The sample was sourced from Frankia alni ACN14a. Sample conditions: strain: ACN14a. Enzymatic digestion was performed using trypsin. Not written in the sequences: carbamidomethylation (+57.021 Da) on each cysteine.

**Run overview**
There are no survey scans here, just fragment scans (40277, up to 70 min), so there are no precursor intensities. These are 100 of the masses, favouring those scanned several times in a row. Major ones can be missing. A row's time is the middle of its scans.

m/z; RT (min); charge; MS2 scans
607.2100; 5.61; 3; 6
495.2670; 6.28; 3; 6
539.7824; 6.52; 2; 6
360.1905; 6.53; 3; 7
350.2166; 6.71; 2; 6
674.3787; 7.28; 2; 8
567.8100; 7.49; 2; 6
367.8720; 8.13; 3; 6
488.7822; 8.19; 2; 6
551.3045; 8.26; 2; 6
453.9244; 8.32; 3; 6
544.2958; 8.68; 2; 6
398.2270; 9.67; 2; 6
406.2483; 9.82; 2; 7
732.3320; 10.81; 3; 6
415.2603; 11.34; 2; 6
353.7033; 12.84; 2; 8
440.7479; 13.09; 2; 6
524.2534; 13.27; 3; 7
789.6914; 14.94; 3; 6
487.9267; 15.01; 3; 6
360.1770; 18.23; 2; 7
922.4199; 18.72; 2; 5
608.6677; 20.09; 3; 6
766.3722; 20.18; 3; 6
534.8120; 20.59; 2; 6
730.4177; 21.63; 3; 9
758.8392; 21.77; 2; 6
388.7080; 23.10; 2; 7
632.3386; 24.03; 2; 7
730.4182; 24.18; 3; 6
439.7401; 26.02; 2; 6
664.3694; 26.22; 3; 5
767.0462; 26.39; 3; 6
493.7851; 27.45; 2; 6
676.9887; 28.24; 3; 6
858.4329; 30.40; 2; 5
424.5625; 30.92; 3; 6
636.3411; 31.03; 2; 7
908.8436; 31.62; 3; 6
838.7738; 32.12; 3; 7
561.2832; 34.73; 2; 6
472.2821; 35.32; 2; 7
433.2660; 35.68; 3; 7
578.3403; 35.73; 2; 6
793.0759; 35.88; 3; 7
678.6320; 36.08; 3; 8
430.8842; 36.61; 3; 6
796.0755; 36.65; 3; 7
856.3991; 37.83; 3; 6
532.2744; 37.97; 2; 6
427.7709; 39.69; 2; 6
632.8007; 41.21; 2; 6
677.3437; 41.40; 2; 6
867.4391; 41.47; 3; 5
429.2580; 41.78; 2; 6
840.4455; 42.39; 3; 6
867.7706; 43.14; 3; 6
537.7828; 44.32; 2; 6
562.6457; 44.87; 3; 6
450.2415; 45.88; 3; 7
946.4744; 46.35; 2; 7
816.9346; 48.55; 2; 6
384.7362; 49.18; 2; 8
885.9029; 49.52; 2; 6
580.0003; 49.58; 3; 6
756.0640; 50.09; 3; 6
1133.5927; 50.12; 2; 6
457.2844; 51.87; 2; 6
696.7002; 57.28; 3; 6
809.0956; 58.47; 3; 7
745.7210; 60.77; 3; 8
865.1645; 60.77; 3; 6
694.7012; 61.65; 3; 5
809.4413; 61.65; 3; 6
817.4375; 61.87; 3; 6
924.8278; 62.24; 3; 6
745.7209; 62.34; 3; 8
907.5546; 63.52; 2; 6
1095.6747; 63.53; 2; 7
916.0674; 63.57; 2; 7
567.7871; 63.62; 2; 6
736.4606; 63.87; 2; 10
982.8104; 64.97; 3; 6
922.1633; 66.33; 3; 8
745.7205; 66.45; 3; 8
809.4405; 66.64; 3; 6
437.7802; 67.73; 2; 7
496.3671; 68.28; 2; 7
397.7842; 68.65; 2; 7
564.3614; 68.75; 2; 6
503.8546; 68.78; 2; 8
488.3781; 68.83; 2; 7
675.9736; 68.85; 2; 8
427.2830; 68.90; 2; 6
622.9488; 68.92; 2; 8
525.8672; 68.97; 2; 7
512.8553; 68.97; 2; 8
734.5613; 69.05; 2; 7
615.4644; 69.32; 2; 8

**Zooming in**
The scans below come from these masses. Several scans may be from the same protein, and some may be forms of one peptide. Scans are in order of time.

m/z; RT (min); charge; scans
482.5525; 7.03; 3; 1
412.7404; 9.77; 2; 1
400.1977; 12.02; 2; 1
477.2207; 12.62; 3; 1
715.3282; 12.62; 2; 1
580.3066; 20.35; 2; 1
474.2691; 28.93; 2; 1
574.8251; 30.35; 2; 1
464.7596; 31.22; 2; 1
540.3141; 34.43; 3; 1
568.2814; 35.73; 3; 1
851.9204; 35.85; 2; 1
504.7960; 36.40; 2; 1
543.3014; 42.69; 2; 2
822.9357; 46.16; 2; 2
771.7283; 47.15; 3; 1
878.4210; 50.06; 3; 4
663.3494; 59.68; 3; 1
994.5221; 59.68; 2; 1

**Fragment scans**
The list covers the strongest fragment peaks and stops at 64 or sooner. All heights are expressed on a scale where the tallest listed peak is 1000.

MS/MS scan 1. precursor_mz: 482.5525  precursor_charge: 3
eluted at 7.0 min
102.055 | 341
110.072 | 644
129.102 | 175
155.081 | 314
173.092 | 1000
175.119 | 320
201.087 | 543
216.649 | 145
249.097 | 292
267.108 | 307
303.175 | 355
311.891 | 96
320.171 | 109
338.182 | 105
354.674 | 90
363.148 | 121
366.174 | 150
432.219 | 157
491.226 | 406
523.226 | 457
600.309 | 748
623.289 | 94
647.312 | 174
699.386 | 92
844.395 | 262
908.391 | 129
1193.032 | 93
Plausible peptides:
#1 AESLHGGM(ox)SQEQR (confidence 99%)
Ion assignments: 173.092 [a2], 110.072 [Imm-H], 201.087 [b2], 523.226 [y9^2], 491.226 [y9-CH4SO^2], 303.175 [y2], 102.055 [Imm-E], 175.119 [y1], 844.395 [y8-CH4SO], 647.312 [y5], 432.219 [y3], 908.391 [y8], 320.171 [int. SLH-H2O], 338.182 [int. SLH], 623.289 [y11^2]

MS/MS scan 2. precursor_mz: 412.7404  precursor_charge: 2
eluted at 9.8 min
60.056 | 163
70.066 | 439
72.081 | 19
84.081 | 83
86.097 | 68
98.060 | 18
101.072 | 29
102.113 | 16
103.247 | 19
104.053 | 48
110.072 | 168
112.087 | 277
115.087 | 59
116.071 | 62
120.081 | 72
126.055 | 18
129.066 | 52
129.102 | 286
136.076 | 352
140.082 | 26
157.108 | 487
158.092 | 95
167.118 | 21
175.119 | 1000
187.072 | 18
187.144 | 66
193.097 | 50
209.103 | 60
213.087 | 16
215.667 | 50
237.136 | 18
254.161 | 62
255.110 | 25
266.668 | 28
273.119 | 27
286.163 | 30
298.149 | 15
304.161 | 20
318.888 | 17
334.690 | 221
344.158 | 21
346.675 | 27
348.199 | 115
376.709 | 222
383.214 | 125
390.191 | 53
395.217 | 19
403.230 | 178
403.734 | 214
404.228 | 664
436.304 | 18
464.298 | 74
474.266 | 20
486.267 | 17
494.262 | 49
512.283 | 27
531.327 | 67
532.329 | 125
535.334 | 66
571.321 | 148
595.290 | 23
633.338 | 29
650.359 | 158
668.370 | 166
Plausible peptides:
#1 RPPIADR (confidence 99%)
Ion assignments: 175.119 [y1], 404.228 [parent-NH3^2], 157.108 [y1-H2O], 70.066 [Imm-P], 112.087 [Imm-R-NH3], 334.690 [y6^2], 403.734 [parent-H2O^2], 668.370 [y6], 650.359 [b6], 571.321 [y5], 158.092 [y1-NH3], 464.298 [b4], 86.097 [Imm-L/I], 535.334 [b5], 254.161 [b2], 494.262 [int. PPIAD], 286.163 [y5^2], 633.338 [b6-NH3], 273.119 [y2-NH3], 344.158 [y3-NH3], 474.266 [y4], 237.136 [b2-NH3], 187.072 [int. AD], 436.304 [a4]

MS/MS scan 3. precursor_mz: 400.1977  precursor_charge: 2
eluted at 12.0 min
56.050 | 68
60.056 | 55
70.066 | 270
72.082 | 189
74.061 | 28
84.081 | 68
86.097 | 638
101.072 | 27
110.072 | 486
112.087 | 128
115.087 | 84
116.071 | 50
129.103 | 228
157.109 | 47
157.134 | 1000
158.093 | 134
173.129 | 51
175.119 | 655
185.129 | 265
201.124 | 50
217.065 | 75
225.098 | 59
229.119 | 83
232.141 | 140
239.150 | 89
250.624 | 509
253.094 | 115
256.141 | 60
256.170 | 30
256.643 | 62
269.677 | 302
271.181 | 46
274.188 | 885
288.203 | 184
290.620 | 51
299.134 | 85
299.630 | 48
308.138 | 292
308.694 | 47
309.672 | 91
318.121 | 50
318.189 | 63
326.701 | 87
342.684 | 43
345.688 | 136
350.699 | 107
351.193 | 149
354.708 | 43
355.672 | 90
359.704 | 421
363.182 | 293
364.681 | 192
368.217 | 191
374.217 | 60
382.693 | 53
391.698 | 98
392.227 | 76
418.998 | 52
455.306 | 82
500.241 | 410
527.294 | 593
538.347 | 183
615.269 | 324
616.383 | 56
Plausible peptides:
#1 ALDHMGR (confidence 99%)
Ion assignments: 157.134 [a2], 175.119 [y1], 86.097 [Imm-L/I], 250.624 [y4^2], 110.072 [Imm-H], 500.241 [y4], 615.269 [y5], 363.182 [y3], 308.138 [y5^2], 185.129 [b2], 364.681 [y6^2], 232.141 [y2], 158.093 [y1-NH3], 112.087 [Imm-R-NH3], 253.094 [int. DH], 355.672 [y6-H2O^2], 299.134 [y5-H2O^2], 229.119 [int. LD], 225.098 [int. DH-CO], 201.124 [int. LD-CO], 157.109 [y1-H2O]

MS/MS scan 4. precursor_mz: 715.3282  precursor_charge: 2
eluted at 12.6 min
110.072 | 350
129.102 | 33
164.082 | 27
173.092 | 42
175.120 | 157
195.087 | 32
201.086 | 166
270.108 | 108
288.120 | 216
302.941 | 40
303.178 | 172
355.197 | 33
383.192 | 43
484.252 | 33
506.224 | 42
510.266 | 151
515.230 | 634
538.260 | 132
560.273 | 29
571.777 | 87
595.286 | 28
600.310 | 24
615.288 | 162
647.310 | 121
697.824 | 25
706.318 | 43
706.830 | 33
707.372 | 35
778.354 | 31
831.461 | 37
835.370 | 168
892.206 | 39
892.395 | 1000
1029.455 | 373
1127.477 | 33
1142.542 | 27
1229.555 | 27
Relative to scan 1, the neutral mass is about 15.99 Da lighter. The peaks in common include that scan's b2, y1, y2 and y5. Shifted by that mass, divided by the ion's charge: scan 1's y8 to 892.395, y9^2 to 515.230, y11^2 to 615.288.
Plausible peptides:
#1 AESLHGGMSQEQR (confidence 99%)
Ion assignments: 892.395 [y8], 515.230 [y9^2], 1029.455 [y9], 110.072 [Imm-H], 288.120 [b3], 303.178 [y2], 835.370 [y7], 201.086 [b2], 615.288 [y11^2], 175.120 [y1], 510.266 [a5], 538.260 [b5], 647.310 [y5], 270.108 [b3-H2O], 571.777 [y10^2], 706.318 [parent-H2O^2], 383.192 [b4-H2O], 506.224 [y9-H2O^2], 173.092 [a2], 1127.477 [b11], 195.087 [int. HG], 778.354 [y6], 560.273 [y4], 595.286 [b6], 1142.542 [y10], 1229.555 [y11]

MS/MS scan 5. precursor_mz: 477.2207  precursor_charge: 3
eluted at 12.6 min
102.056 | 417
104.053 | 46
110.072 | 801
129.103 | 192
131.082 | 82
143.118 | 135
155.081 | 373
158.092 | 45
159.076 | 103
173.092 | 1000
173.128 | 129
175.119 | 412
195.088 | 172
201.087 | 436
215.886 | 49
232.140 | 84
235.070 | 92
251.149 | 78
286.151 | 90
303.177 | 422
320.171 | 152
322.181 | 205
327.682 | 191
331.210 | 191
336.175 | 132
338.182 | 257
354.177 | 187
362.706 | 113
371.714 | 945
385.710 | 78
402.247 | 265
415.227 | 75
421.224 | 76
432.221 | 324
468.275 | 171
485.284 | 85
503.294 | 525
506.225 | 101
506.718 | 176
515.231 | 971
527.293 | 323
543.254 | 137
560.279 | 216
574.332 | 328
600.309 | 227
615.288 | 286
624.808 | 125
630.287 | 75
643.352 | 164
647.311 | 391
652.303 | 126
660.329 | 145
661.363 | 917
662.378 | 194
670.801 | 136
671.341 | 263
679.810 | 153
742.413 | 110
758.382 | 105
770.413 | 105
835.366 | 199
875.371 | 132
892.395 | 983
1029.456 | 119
Same neutral mass as scan 4, in a different charge state and at about the same time. The peaks in common include that scan's y2, y4, y5, y7, y8, y9, y9^2 and y11^2.
Plausible peptides:
#1 AESLHGGMSQEQR (confidence 99%)
Ion assignments: 173.092 [a2], 892.395 [y8], 515.231 [y9^2], 110.072 [Imm-H], 201.087 [b2], 303.177 [y2], 102.056 [Imm-E], 175.119 [y1], 647.311 [y5], 432.221 [y3], 615.288 [y11^2], 338.182 [int. SLH], 560.279 [y4], 835.366 [y7], 506.718 [y9-NH3^2], 195.088 [int. HG], 679.810 [y12^2], 320.171 [int. SLH-H2O], 543.254 [y4-NH3], 670.801 [y12-H2O^2], 875.371 [y8-NH3], 652.303 [b7], 1029.456 [y9], 506.225 [y9-H2O^2], 286.151 [y2-NH3], 251.149 [int. LH], 630.287 [y5-NH3], 104.053 [Imm-M], 158.092 [y1-NH3]

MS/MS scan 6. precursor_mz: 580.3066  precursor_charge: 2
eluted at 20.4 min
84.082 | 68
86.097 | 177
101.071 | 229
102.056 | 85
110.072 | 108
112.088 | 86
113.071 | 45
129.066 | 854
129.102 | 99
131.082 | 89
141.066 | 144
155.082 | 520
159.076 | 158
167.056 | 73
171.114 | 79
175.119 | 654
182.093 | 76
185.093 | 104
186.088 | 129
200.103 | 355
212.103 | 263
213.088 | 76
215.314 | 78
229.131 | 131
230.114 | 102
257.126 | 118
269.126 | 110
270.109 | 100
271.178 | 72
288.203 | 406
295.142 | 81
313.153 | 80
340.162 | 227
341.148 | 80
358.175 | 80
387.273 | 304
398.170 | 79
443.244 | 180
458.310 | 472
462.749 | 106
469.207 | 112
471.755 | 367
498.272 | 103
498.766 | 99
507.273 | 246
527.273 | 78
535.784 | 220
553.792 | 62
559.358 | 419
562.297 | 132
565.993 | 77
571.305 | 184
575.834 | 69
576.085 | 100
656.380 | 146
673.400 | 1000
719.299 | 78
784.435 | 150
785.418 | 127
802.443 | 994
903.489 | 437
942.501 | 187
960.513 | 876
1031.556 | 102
Plausible peptides:
#1 AGAGTENTAVIR (confidence 99%)
Ion assignments: 673.400 [y6], 802.443 [y7], 960.513 [y9], 129.066 [b2], 175.119 [y1], 458.310 [y4], 903.489 [y8], 559.358 [y5], 288.203 [y2], 471.755 [y9-H2O^2], 200.103 [b3], 387.273 [y3], 212.103 [int. AGT-H2O], 507.273 [y10-H2O^2], 101.071 [a2], 340.162 [b5-H2O], 535.784 [y11-H2O^2], 942.501 [y9-H2O], 571.305 [parent-H2O^2], 443.244 [y8-H2O^2], 86.097 [Imm-L/I], 159.076 [int. GT], 784.435 [y7-H2O], 656.380 [y6-NH3], 141.066 [int. GT-H2O], 229.131 [a4], 186.088 [int. GAG], 785.418 [y7-NH3], 257.126 [b4], 469.207 [b6-H2O], 230.114 [int. AGT], 1031.556 [y10], 131.082 [int. GT-CO], 112.088 [Imm-R-NH3], 102.056 [Imm-E], 358.175 [b5], 171.114 [int. AV], 182.093 [b3-H2O], 271.178 [y2-NH3]

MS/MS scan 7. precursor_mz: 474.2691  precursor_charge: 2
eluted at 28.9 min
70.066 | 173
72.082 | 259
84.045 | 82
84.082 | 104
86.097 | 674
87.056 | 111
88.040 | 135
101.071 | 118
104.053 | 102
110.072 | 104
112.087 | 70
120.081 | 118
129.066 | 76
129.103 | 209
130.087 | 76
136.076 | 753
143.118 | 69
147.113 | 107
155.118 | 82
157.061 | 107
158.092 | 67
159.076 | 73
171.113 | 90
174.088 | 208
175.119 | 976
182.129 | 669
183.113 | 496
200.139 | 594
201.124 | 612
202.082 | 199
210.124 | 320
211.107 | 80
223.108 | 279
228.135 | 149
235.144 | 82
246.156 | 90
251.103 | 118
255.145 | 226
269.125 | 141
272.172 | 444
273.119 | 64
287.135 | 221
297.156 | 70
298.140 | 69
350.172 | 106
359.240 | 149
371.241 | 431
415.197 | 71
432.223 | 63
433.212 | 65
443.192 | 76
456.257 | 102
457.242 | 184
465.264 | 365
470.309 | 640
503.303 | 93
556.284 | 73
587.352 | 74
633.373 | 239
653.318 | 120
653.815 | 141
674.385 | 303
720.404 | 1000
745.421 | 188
Plausible peptides:
#1 QVSYVVPR (confidence 99%)
Ion assignments: 720.404 [y6], 175.119 [y1], 136.076 [Imm-Y], 470.309 [y4], 200.139 [a2], 272.172 [y2], 371.241 [y3], 465.264 [parent-H2O^2], 210.124 [b2-H2O], 223.108 [int. SY-CO], 72.082 [Imm-V], 633.373 [y5], 255.145 [y2-NH3], 70.066 [Imm-P], 228.135 [b2], 251.103 [int. SY], 101.071 [a1], 350.172 [int. VSY], 84.045 [Imm-Q-NH3], 211.107 [b2-NH3], 297.156 [b3-H2O], 112.087 [Imm-R-NH3], 298.140 [b3-NH3], 158.092 [y1-NH3]

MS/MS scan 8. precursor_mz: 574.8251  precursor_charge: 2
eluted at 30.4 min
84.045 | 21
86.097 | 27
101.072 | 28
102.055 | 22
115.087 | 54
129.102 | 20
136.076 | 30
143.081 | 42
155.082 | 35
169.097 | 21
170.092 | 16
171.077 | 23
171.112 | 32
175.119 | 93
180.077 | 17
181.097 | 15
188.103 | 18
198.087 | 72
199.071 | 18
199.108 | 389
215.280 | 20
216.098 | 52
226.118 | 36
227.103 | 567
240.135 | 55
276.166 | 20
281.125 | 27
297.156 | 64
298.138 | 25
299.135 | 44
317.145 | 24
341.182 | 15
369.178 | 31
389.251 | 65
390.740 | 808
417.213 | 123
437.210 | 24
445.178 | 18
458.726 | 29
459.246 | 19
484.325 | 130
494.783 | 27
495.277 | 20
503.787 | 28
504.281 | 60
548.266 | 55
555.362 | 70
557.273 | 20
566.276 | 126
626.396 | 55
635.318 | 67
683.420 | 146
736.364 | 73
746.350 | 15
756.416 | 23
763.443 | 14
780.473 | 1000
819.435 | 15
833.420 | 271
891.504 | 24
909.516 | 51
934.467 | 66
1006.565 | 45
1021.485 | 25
Plausible peptides:
#1 AAPEPGAAPLVR (confidence 99%)
Ion assignments: 780.473 [y8], 390.740 [y8^2], 227.103 [int. PE], 199.108 [int. PE-CO], 683.420 [y7], 484.325 [y4], 175.119 [y1], 555.362 [y5], 297.156 [int. PGAA], 240.135 [b3], 626.396 [y6], 115.087 [a2], 909.516 [y9], 1006.565 [y10], 143.081 [b2], 226.118 [int. PGA], 155.082 [int. PG], 369.178 [b4], 503.787 [y10^2], 86.097 [Imm-L/I], 494.783 [y10-H2O^2], 298.138 [int. APE], 891.504 [y9-H2O], 102.055 [Imm-E], 169.097 [int. AP], 84.045 [Imm-E-H2O], 495.277 [y10-NH3^2], 341.182 [a4], 763.443 [y8-NH3]
Another precursor seems to contribute: QSTPTMDLTR, charge 2, m/z 575.28; its peaks: 216.098 [b2], 276.166 [y2], 317.145 [b3], 389.251 [y3], 504.281 [y4], 635.318 [y5], 736.364 [y6], 833.420 [y7], 934.467 [y8]

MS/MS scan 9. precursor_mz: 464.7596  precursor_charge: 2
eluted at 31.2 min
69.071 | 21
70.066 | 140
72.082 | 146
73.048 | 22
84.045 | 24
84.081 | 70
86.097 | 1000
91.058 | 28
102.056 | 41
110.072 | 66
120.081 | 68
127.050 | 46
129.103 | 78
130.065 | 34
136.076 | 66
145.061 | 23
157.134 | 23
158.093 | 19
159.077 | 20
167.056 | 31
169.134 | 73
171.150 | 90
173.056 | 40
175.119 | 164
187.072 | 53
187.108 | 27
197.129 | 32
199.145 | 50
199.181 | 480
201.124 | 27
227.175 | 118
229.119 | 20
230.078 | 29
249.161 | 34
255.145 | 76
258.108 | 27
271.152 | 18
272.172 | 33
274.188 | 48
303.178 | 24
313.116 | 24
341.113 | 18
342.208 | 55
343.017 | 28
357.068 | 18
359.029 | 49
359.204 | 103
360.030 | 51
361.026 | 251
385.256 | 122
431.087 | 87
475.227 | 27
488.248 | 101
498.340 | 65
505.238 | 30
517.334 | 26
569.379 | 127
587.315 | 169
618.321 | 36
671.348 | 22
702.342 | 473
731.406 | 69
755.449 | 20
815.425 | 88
Plausible peptides:
#1 ILDVESPR (confidence 99%)
Ion assignments: 86.097 [Imm-L/I], 199.181 [a2], 702.342 [y6], 587.315 [y5], 175.119 [y1], 72.082 [Imm-V], 70.066 [Imm-P], 227.175 [b2], 359.204 [y3], 488.248 [y4], 815.425 [y7], 255.145 [y2-NH3], 102.056 [Imm-E], 272.172 [y2], 201.124 [int. LD-CO], 84.045 [Imm-E-H2O], 229.119 [int. LD], 158.093 [y1-NH3]

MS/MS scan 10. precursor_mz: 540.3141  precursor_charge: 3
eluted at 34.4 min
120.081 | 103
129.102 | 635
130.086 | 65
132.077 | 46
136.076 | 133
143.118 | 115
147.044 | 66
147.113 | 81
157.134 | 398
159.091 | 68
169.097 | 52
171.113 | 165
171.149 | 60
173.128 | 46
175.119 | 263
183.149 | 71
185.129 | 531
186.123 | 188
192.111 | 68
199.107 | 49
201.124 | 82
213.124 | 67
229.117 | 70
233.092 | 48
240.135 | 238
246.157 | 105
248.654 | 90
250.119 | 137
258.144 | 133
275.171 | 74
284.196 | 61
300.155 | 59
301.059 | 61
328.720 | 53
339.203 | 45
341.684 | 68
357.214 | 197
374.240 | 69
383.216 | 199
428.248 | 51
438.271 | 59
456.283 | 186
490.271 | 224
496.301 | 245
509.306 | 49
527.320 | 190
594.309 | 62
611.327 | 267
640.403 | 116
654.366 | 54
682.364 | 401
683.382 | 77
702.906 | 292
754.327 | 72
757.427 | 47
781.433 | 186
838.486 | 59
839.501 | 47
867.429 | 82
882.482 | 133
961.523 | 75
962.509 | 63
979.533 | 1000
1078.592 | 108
Plausible peptides:
#1 IAVEKVPTVADLHAR (confidence 99%)
Ion assignments: 979.533 [y9], 185.129 [b2], 682.364 [y6], 157.134 [a2], 611.327 [y5], 175.119 [y1], 496.301 [y4], 240.135 [int. EK-H2O], 490.271 [y9^2], 383.216 [y3], 357.214 [int. VEK], 781.433 [y7], 456.283 [int. VEKV], 171.113 [int. AV], 258.144 [int. EK], 882.482 [y8], 640.403 [b6], 143.118 [int. AV-CO], 1078.592 [y10], 246.157 [y2], 248.654 [y4^2], 201.124 [int. TV], 961.523 [y9-H2O], 229.117 [int. VE], 192.111 [y3^2], 341.684 [y6^2], 962.509 [y9-NH3], 284.196 [b3], 300.155 [int. AVE], 428.248 [int. AVEK], 199.107 [int. PT], 173.128 [int. TV-CO], 339.203 [int. VEK-H2O]

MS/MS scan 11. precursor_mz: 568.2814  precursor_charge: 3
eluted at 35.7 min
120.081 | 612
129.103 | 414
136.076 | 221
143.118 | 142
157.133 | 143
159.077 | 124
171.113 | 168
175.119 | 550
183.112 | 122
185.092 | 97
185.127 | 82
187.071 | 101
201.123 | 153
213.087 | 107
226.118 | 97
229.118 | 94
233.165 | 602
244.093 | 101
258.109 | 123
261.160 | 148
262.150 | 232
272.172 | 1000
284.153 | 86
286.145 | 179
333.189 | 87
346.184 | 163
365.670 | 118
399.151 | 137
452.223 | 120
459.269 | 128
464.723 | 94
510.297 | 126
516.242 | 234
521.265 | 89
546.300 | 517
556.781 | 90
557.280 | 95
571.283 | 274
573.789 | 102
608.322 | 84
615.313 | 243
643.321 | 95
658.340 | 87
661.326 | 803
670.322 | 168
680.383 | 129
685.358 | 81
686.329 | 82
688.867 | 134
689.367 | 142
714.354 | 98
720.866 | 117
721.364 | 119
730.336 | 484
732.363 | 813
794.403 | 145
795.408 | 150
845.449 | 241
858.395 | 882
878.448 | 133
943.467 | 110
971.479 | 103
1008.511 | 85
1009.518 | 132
Plausible peptides:
#1 TREEVDQLADSLNGR (confidence 99%)
Ion assignments: 858.395 [b7], 732.363 [y7], 661.326 [y6], 175.119 [y1], 546.300 [y5], 730.336 [b6], 615.313 [b5], 845.449 [y8], 516.242 [b4], 670.322 [b12-H2O^2], 346.184 [y3], 201.123 [int. SL], 157.133 [int. LA-CO], 459.269 [y4], 159.077 [int. AD-CO], 183.112 [int. SL-H2O], 365.670 [b6^2], 971.479 [b8], 244.093 [int. DQ], 187.071 [int. AD], 714.354 [y7-H2O], 643.321 [y6-H2O], 229.118 [int. EV], 185.127 [int. LA]

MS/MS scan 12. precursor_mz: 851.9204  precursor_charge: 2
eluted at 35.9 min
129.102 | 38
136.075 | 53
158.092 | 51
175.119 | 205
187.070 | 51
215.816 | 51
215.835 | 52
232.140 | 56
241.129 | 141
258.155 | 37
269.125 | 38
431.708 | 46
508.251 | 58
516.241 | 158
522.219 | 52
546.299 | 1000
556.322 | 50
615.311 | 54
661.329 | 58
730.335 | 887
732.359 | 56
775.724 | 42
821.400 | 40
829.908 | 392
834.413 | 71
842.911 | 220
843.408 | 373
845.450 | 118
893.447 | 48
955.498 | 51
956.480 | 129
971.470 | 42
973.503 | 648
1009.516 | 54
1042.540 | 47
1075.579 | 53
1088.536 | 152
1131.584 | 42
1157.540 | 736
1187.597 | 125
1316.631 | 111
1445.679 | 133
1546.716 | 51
Same neutral mass as scan 11, at another charge and at about the same time. Shared peaks include scan 11's b5, b6, b8, y1, y5, y6, y7 and y8.
Plausible peptides:
#1 TREEVDQLADSLNGR (confidence 99%)
Ion assignments: 546.299 [y5], 730.335 [b6], 1157.540 [b10], 973.503 [y9], 843.408 [parent-NH3^2], 842.911 [parent-H2O^2], 175.119 [y1], 516.241 [b4], 1088.536 [y10], 241.129 [b2-NH3], 1445.679 [y13], 956.480 [y9-NH3], 1187.597 [y11], 845.450 [y8], 1316.631 [y12], 661.329 [y6], 732.359 [y7], 232.140 [y2], 615.311 [b5], 187.070 [int. AD], 158.092 [y1-NH3], 955.498 [y9-H2O], 971.470 [b8], 258.155 [b2]

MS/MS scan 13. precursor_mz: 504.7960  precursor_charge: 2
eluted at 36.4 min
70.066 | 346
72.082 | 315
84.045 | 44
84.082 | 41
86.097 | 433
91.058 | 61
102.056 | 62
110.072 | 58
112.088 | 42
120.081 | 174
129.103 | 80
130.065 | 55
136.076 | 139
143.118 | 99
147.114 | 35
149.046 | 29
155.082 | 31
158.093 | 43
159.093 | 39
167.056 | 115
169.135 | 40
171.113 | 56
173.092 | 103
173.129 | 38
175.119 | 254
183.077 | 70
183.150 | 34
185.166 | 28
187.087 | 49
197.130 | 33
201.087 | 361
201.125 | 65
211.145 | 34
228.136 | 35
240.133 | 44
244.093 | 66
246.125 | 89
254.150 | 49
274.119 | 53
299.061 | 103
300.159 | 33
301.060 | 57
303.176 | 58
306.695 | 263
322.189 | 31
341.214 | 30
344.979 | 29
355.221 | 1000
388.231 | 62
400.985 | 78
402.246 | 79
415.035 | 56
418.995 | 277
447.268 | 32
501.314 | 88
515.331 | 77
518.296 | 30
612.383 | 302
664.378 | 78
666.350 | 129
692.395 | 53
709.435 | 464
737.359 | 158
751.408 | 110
Plausible peptides:
#1 EAVPPLVAGR (confidence 99%)
Ion assignments: 355.221 [y7^2], 709.435 [y7], 86.097 [Imm-L/I], 201.087 [b2], 70.066 [Imm-P], 72.082 [Imm-V], 612.383 [y6], 306.695 [y6^2], 175.119 [y1], 173.092 [a2], 143.118 [int. AV-CO], 402.246 [y4], 515.331 [y5], 183.077 [b2-H2O], 102.056 [a1], 303.176 [y3], 171.113 [int. AV], 84.045 [Imm-E-H2O], 158.093 [y1-NH3], 112.088 [Imm-R-NH3], 169.135 [int. VP-CO], 228.136 [int. VAG], 183.150 [int. PL-CO], 211.145 [int. PL], 300.159 [b3], 197.130 [int. VP]
Another precursor seems to contribute: GSLSYLAAAR, charge 2, m/z 504.78; its peaks: 388.231 [y4], 501.314 [y5], 664.378 [y6], 751.408 [y7]

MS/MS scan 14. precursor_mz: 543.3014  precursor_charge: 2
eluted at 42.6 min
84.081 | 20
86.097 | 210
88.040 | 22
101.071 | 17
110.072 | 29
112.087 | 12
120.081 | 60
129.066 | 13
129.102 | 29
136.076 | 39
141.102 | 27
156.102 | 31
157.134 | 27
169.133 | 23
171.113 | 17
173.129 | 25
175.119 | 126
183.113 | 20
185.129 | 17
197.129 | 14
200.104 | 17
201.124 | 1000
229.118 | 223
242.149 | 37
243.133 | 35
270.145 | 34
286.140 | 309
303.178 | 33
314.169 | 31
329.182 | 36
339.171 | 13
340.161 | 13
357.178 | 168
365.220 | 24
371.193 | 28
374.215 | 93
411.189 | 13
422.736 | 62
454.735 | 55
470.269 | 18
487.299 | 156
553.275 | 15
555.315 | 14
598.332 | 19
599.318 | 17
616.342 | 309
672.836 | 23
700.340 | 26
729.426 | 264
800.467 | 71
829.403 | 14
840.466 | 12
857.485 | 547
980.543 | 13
Plausible peptides:
#1 DIGAIEIAQR (confidence 99%)
Ion assignments: 201.124 [a2], 857.485 [y8], 286.140 [b3], 616.342 [y5], 729.426 [y6], 229.118 [b2], 86.097 [Imm-L/I], 357.178 [b4], 487.299 [y4], 175.119 [y1], 374.215 [y3], 800.467 [y7], 242.149 [int. IGA], 329.182 [a4], 243.133 [int. IE], 303.178 [y2], 314.169 [int. AIE], 371.193 [int. GAIE], 157.134 [int. AI-CO], 365.220 [y6^2], 88.040 [a1], 598.332 [y5-H2O], 101.071 [Imm-Q], 599.318 [y5-NH3], 200.104 [int. AQ], 171.113 [int. IG], 185.129 [int. AI], 129.066 [int. GA], 339.171 [b4-H2O], 112.087 [Imm-R-NH3], 840.466 [y8-NH3]

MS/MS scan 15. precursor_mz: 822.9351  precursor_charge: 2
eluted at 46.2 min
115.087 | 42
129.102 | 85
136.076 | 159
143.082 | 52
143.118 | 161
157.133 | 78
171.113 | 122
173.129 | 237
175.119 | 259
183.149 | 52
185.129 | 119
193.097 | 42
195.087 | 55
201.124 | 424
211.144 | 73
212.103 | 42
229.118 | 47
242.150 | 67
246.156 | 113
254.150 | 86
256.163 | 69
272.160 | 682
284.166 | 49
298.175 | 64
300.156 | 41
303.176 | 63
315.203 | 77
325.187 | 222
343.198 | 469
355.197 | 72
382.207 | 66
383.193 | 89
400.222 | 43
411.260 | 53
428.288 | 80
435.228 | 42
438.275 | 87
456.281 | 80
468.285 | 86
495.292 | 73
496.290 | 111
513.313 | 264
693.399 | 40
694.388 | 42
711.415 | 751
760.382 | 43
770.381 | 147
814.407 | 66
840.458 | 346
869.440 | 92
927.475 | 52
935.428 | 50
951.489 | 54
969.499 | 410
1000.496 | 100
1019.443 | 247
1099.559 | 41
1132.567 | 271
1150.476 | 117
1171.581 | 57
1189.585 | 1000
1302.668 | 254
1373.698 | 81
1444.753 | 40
Plausible peptides:
#1 SLAALGYEEPTPIQR (confidence 99%)
Ion assignments: 1189.585 [y10], 711.415 [y6], 272.160 [b3], 343.198 [b4], 201.124 [b2], 969.499 [y8], 840.458 [y7], 513.313 [y4], 175.119 [y1], 1302.668 [y11], 173.129 [a2], 325.187 [b4-H2O], 143.118 [int. LG-CO], 136.076 [Imm-Y], 171.113 [int. LG], 185.129 [int. LA], 496.290 [y4-NH3], 438.275 [b5-H2O], 254.150 [b3-H2O], 1373.698 [y12], 428.288 [a5], 456.281 [b5], 157.133 [int. LA-CO], 315.203 [a4], 211.144 [int. PI], 495.292 [b6-H2O], 256.163 [int. LAA], 242.150 [int. IQ], 303.176 [y2], 1171.581 [y10-H2O], 951.489 [y8-H2O], 143.082 [int. AA], 183.149 [int. PI-CO], 115.087 [int. AA-CO], 694.388 [y6-NH3], 693.399 [y6-H2O], 1444.753 [y13]

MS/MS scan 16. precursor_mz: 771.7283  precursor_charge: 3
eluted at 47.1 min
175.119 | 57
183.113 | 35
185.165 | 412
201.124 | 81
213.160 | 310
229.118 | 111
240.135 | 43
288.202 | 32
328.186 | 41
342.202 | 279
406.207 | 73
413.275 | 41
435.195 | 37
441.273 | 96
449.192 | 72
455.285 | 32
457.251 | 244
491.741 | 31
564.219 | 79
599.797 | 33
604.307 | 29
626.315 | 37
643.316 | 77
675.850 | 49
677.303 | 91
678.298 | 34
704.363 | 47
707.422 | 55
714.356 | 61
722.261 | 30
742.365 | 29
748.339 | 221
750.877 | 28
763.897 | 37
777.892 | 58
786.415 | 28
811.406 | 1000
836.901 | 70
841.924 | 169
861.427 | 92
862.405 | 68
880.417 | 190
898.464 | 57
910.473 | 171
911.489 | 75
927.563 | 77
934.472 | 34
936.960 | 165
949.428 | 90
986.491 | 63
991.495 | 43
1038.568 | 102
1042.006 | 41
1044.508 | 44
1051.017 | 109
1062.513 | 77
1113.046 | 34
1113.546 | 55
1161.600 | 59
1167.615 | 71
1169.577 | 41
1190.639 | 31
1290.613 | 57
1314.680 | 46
Plausible peptides:
#1 LVEVLSGDDAFEKVPAGEPGAGR (confidence 99%)
Ion assignments: 811.406 [y9], 185.165 [a2], 213.160 [b2], 342.202 [b3], 457.251 [y5], 880.417 [y18^2], 910.473 [y10], 936.960 [y19^2], 229.118 [int. VE], 1051.017 [y21^2], 1038.568 [y11], 441.273 [b4], 201.124 [int. LS], 643.316 [y7], 406.207 [y9^2], 1167.615 [y12], 836.901 [y17^2], 986.491 [y20^2], 714.356 [y8], 175.119 [y1], 1314.680 [y13], 328.186 [int. VEV], 413.275 [a4], 1042.006 [y21-H2O^2], 183.113 [int. LS-H2O], 742.365 [y15-NH3^2], 750.877 [y15^2]

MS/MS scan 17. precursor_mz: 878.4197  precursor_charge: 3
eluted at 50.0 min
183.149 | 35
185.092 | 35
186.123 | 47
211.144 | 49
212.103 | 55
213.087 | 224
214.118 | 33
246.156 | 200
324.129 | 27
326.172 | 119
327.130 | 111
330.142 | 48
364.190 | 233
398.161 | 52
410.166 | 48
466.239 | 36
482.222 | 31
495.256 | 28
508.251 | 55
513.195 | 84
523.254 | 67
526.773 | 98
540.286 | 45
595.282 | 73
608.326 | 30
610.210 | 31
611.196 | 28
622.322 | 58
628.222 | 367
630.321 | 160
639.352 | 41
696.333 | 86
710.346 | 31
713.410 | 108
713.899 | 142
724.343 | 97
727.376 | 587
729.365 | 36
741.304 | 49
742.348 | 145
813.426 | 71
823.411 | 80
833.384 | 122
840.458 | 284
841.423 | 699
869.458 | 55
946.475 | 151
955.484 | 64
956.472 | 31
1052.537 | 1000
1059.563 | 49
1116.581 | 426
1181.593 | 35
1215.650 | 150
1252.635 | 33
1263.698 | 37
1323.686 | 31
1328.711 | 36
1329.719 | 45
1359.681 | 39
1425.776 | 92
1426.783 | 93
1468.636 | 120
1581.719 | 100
Plausible peptides:
#1 LAHDASFVPNDADDIPDLPPATDAR (confidence 99%)
Ion assignments: 841.423 [b8], 727.376 [y7], 628.222 [int. PNDADD], 840.458 [y8], 364.190 [y7^2], 213.087 [int. PD], 246.156 [y2], 630.321 [y6], 742.348 [b7], 1468.636 [b14], 326.172 [int. DIP], 327.130 [int. PND], 1581.719 [b15], 526.773 [y10^2], 724.343 [b7-H2O], 513.195 [int. PNDAD], 823.411 [b8-H2O], 595.282 [b6], 813.426 [a8], 955.484 [y9], 212.103 [int. PN], 508.251 [b5], 211.144 [int. IP], 183.149 [int. IP-CO], 185.092 [int. PD-CO], 482.222 [int. PPATD], 710.346 [y7-NH3], 324.129 [int. AHD]

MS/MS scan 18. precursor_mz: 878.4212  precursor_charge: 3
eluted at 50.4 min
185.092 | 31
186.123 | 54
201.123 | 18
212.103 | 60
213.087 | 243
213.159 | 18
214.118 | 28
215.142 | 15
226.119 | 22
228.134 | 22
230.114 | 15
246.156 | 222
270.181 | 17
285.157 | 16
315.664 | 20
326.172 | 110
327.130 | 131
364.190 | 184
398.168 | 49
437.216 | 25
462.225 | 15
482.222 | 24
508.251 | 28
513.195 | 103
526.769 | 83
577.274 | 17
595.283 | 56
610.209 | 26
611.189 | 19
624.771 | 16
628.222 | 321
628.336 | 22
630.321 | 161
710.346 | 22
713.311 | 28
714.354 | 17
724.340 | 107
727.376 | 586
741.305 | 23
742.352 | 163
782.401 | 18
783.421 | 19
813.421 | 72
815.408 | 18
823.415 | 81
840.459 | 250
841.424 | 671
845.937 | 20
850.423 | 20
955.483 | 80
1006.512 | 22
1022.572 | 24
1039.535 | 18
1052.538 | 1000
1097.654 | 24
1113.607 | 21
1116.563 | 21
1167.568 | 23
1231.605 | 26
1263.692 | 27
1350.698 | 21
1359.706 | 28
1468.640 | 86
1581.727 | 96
Same precursor as scan 17 and at about the same time. Shared peaks include scan 17's b14, b15, y2, y6, y7, y7^2, y8 and y9.
Plausible peptides:
#1 LAHDASFVPNDADDIPDLPPATDAR (confidence 99%)
Ion assignments: 1052.538 [y10], 841.424 [b8], 727.376 [y7], 628.222 [int. PNDADD], 840.459 [y8], 213.087 [int. PD], 246.156 [y2], 364.190 [y7^2], 742.352 [b7], 630.321 [y6], 327.130 [int. PND], 326.172 [int. DIP], 724.340 [b7-H2O], 513.195 [int. PNDAD], 1581.727 [b15], 1468.640 [b14], 526.769 [b10^2], 823.415 [b8-H2O], 955.483 [y9], 813.421 [a8], 212.103 [int. PN], 595.283 [b6], 398.168 [int. PNDA], 185.092 [int. PD-CO], 508.251 [b5], 437.216 [b4], 482.222 [int. PPATD], 710.346 [y7-NH3], 315.664 [y6^2], 714.354 [a7], 577.274 [b6-H2O], 462.225 [y4]

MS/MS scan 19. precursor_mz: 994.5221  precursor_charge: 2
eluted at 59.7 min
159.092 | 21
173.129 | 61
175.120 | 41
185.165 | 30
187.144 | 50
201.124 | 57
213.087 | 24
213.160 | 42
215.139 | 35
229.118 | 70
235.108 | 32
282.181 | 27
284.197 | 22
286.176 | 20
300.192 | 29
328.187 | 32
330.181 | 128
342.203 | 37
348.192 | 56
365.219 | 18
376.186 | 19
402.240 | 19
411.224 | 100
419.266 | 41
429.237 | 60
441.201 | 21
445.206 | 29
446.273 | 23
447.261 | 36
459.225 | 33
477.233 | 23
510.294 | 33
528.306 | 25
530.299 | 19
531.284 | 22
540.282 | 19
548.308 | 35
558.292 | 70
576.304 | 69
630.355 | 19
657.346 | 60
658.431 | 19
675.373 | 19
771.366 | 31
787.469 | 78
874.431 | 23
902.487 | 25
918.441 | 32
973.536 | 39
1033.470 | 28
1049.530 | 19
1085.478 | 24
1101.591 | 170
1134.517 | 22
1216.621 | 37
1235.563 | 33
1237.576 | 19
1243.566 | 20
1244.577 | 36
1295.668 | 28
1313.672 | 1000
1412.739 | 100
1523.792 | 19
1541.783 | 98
Plausible peptides:
#1 FSLVEVPDGAADEVIASLR (confidence 99%)
Ion assignments: 1313.672 [y13], 1101.591 [y11], 330.181 [b3-H2O], 1412.739 [y14], 1541.783 [y15], 787.469 [y7], 229.118 [int. VE], 558.292 [b5-H2O], 576.304 [b5], 173.129 [int. SL-CO], 429.237 [int. SLVE], 657.346 [y13^2], 201.124 [int. SL], 348.192 [b3], 213.160 [int. LV], 419.266 [a4], 175.120 [y1], 973.536 [y9], 342.203 [int. LVE], 1216.621 [y12], 447.261 [b4], 548.308 [a5], 328.187 [int. VEV], 235.108 [b2], 185.165 [int. LV-CO], 300.192 [int. SLV], 1295.668 [y13-H2O], 282.181 [int. SLV-H2O], 213.087 [int. PD], 446.273 [y4], 284.197 [int. VIA], 441.201 [int. EVPD], 675.373 [b6], 658.431 [y6]

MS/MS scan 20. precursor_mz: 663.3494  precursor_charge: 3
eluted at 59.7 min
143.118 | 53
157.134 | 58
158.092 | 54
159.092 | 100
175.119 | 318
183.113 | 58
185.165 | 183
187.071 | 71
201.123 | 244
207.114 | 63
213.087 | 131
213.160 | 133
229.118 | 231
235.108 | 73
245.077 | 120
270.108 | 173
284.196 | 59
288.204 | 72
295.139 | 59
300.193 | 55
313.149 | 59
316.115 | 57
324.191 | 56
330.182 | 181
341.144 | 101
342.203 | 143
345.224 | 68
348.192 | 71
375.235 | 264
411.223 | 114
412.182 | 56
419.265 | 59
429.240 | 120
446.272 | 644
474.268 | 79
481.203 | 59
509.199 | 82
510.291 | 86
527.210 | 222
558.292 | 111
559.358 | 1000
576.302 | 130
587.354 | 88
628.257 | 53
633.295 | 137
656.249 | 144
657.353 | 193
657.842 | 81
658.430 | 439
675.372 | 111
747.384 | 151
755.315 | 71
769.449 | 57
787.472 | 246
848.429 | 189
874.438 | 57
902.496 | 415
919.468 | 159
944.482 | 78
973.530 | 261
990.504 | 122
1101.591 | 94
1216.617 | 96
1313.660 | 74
Same neutral mass as scan 19, in a different charge state and at about the same time. Recurring here: scan 19's y1, y4, y6, y7, y9, y11, y12 and y13.
Plausible peptides:
#1 FSLVEVPDGAADEVIASLR (confidence 99%)
Ion assignments: 559.358 [y5], 446.272 [y4], 658.430 [y6], 902.496 [y8], 175.119 [y1], 375.235 [y3], 973.530 [y9], 787.472 [y7], 201.123 [int. SL], 229.118 [int. VE], 527.210 [int. PDGAAD], 657.353 [parent-H2O^3], 185.165 [int. LV-CO], 330.182 [b3-H2O], 270.108 [int. PDG], 342.203 [int. LVE], 213.160 [int. LV], 213.087 [int. PD], 576.302 [b5], 245.077 [int. DE], 558.292 [b5-H2O], 675.372 [b6], 341.144 [int. PDGA], 1216.617 [y12], 1101.591 [y11], 944.482 [b9], 1313.660 [y13], 235.108 [b2], 288.204 [y2], 348.192 [b3], 187.071 [int. AD], 207.114 [a2], 284.196 [int. VIA], 183.113 [int. SL-H2O], 316.115 [int. ADE], 412.182 [int. PDGAA], 324.191 [int. LVE-H2O], 300.193 [int. SLV], 158.092 [y1-NH3]

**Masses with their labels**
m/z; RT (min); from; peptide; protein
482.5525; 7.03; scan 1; AESLHGGM(ox)SQEQR; deaD
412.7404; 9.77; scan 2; RPPIADR; Uncharacterized protein (Q0RQY1)
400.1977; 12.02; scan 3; ALDHMGR; deaD
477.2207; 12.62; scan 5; AESLHGGMSQEQR; deaD
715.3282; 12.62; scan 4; AESLHGGMSQEQR; deaD
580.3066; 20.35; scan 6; AGAGTENTAVIR; sdhA
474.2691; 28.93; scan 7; QVSYVVPR; deaD
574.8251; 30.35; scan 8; AAPEPGAAPLVR; deaD
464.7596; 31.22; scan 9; ILDVESPR; deaD
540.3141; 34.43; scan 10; IAVEKVPTVADLHAR; deaD
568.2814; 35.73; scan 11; TREEVDQLADSLNGR; deaD
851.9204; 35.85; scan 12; TREEVDQLADSLNGR; deaD
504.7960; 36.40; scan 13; EAVPPLVAGR; deaD
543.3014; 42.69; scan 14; DIGAIEIAQR; deaD
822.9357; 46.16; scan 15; SLAALGYEEPTPIQR; deaD
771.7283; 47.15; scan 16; LVEVLSGDDAFEKVPAGEPGAGR; Uncharacterized protein (Q0RQY1)
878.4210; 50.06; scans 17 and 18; LAHDASFVPNDADDIPDLPPATDAR; deaD
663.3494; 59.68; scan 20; FSLVEVPDGAADEVIASLR; deaD
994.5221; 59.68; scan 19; FSLVEVPDGAADEVIASLR; deaD

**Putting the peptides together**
- Scans 1, 3, 4, 5, 7, 8, 9, 10, 11, 12, 13, 14, 15, 17, 18, 19 and 20: 12 peptides of RNA helicase (deaD, Q0RTL3). These scans cover residues 71-95, 189-195, 266-285, 295-302, 310-324, 328-340, 424-438, 482-506 and 561-589 of its 608 residues.
- Scans 2 and 16: 2 peptides of Uncharacterized protein (FRAAL1383, Q0RQY1). These scans cover residues 13-35 and 74-80 of its 228 residues.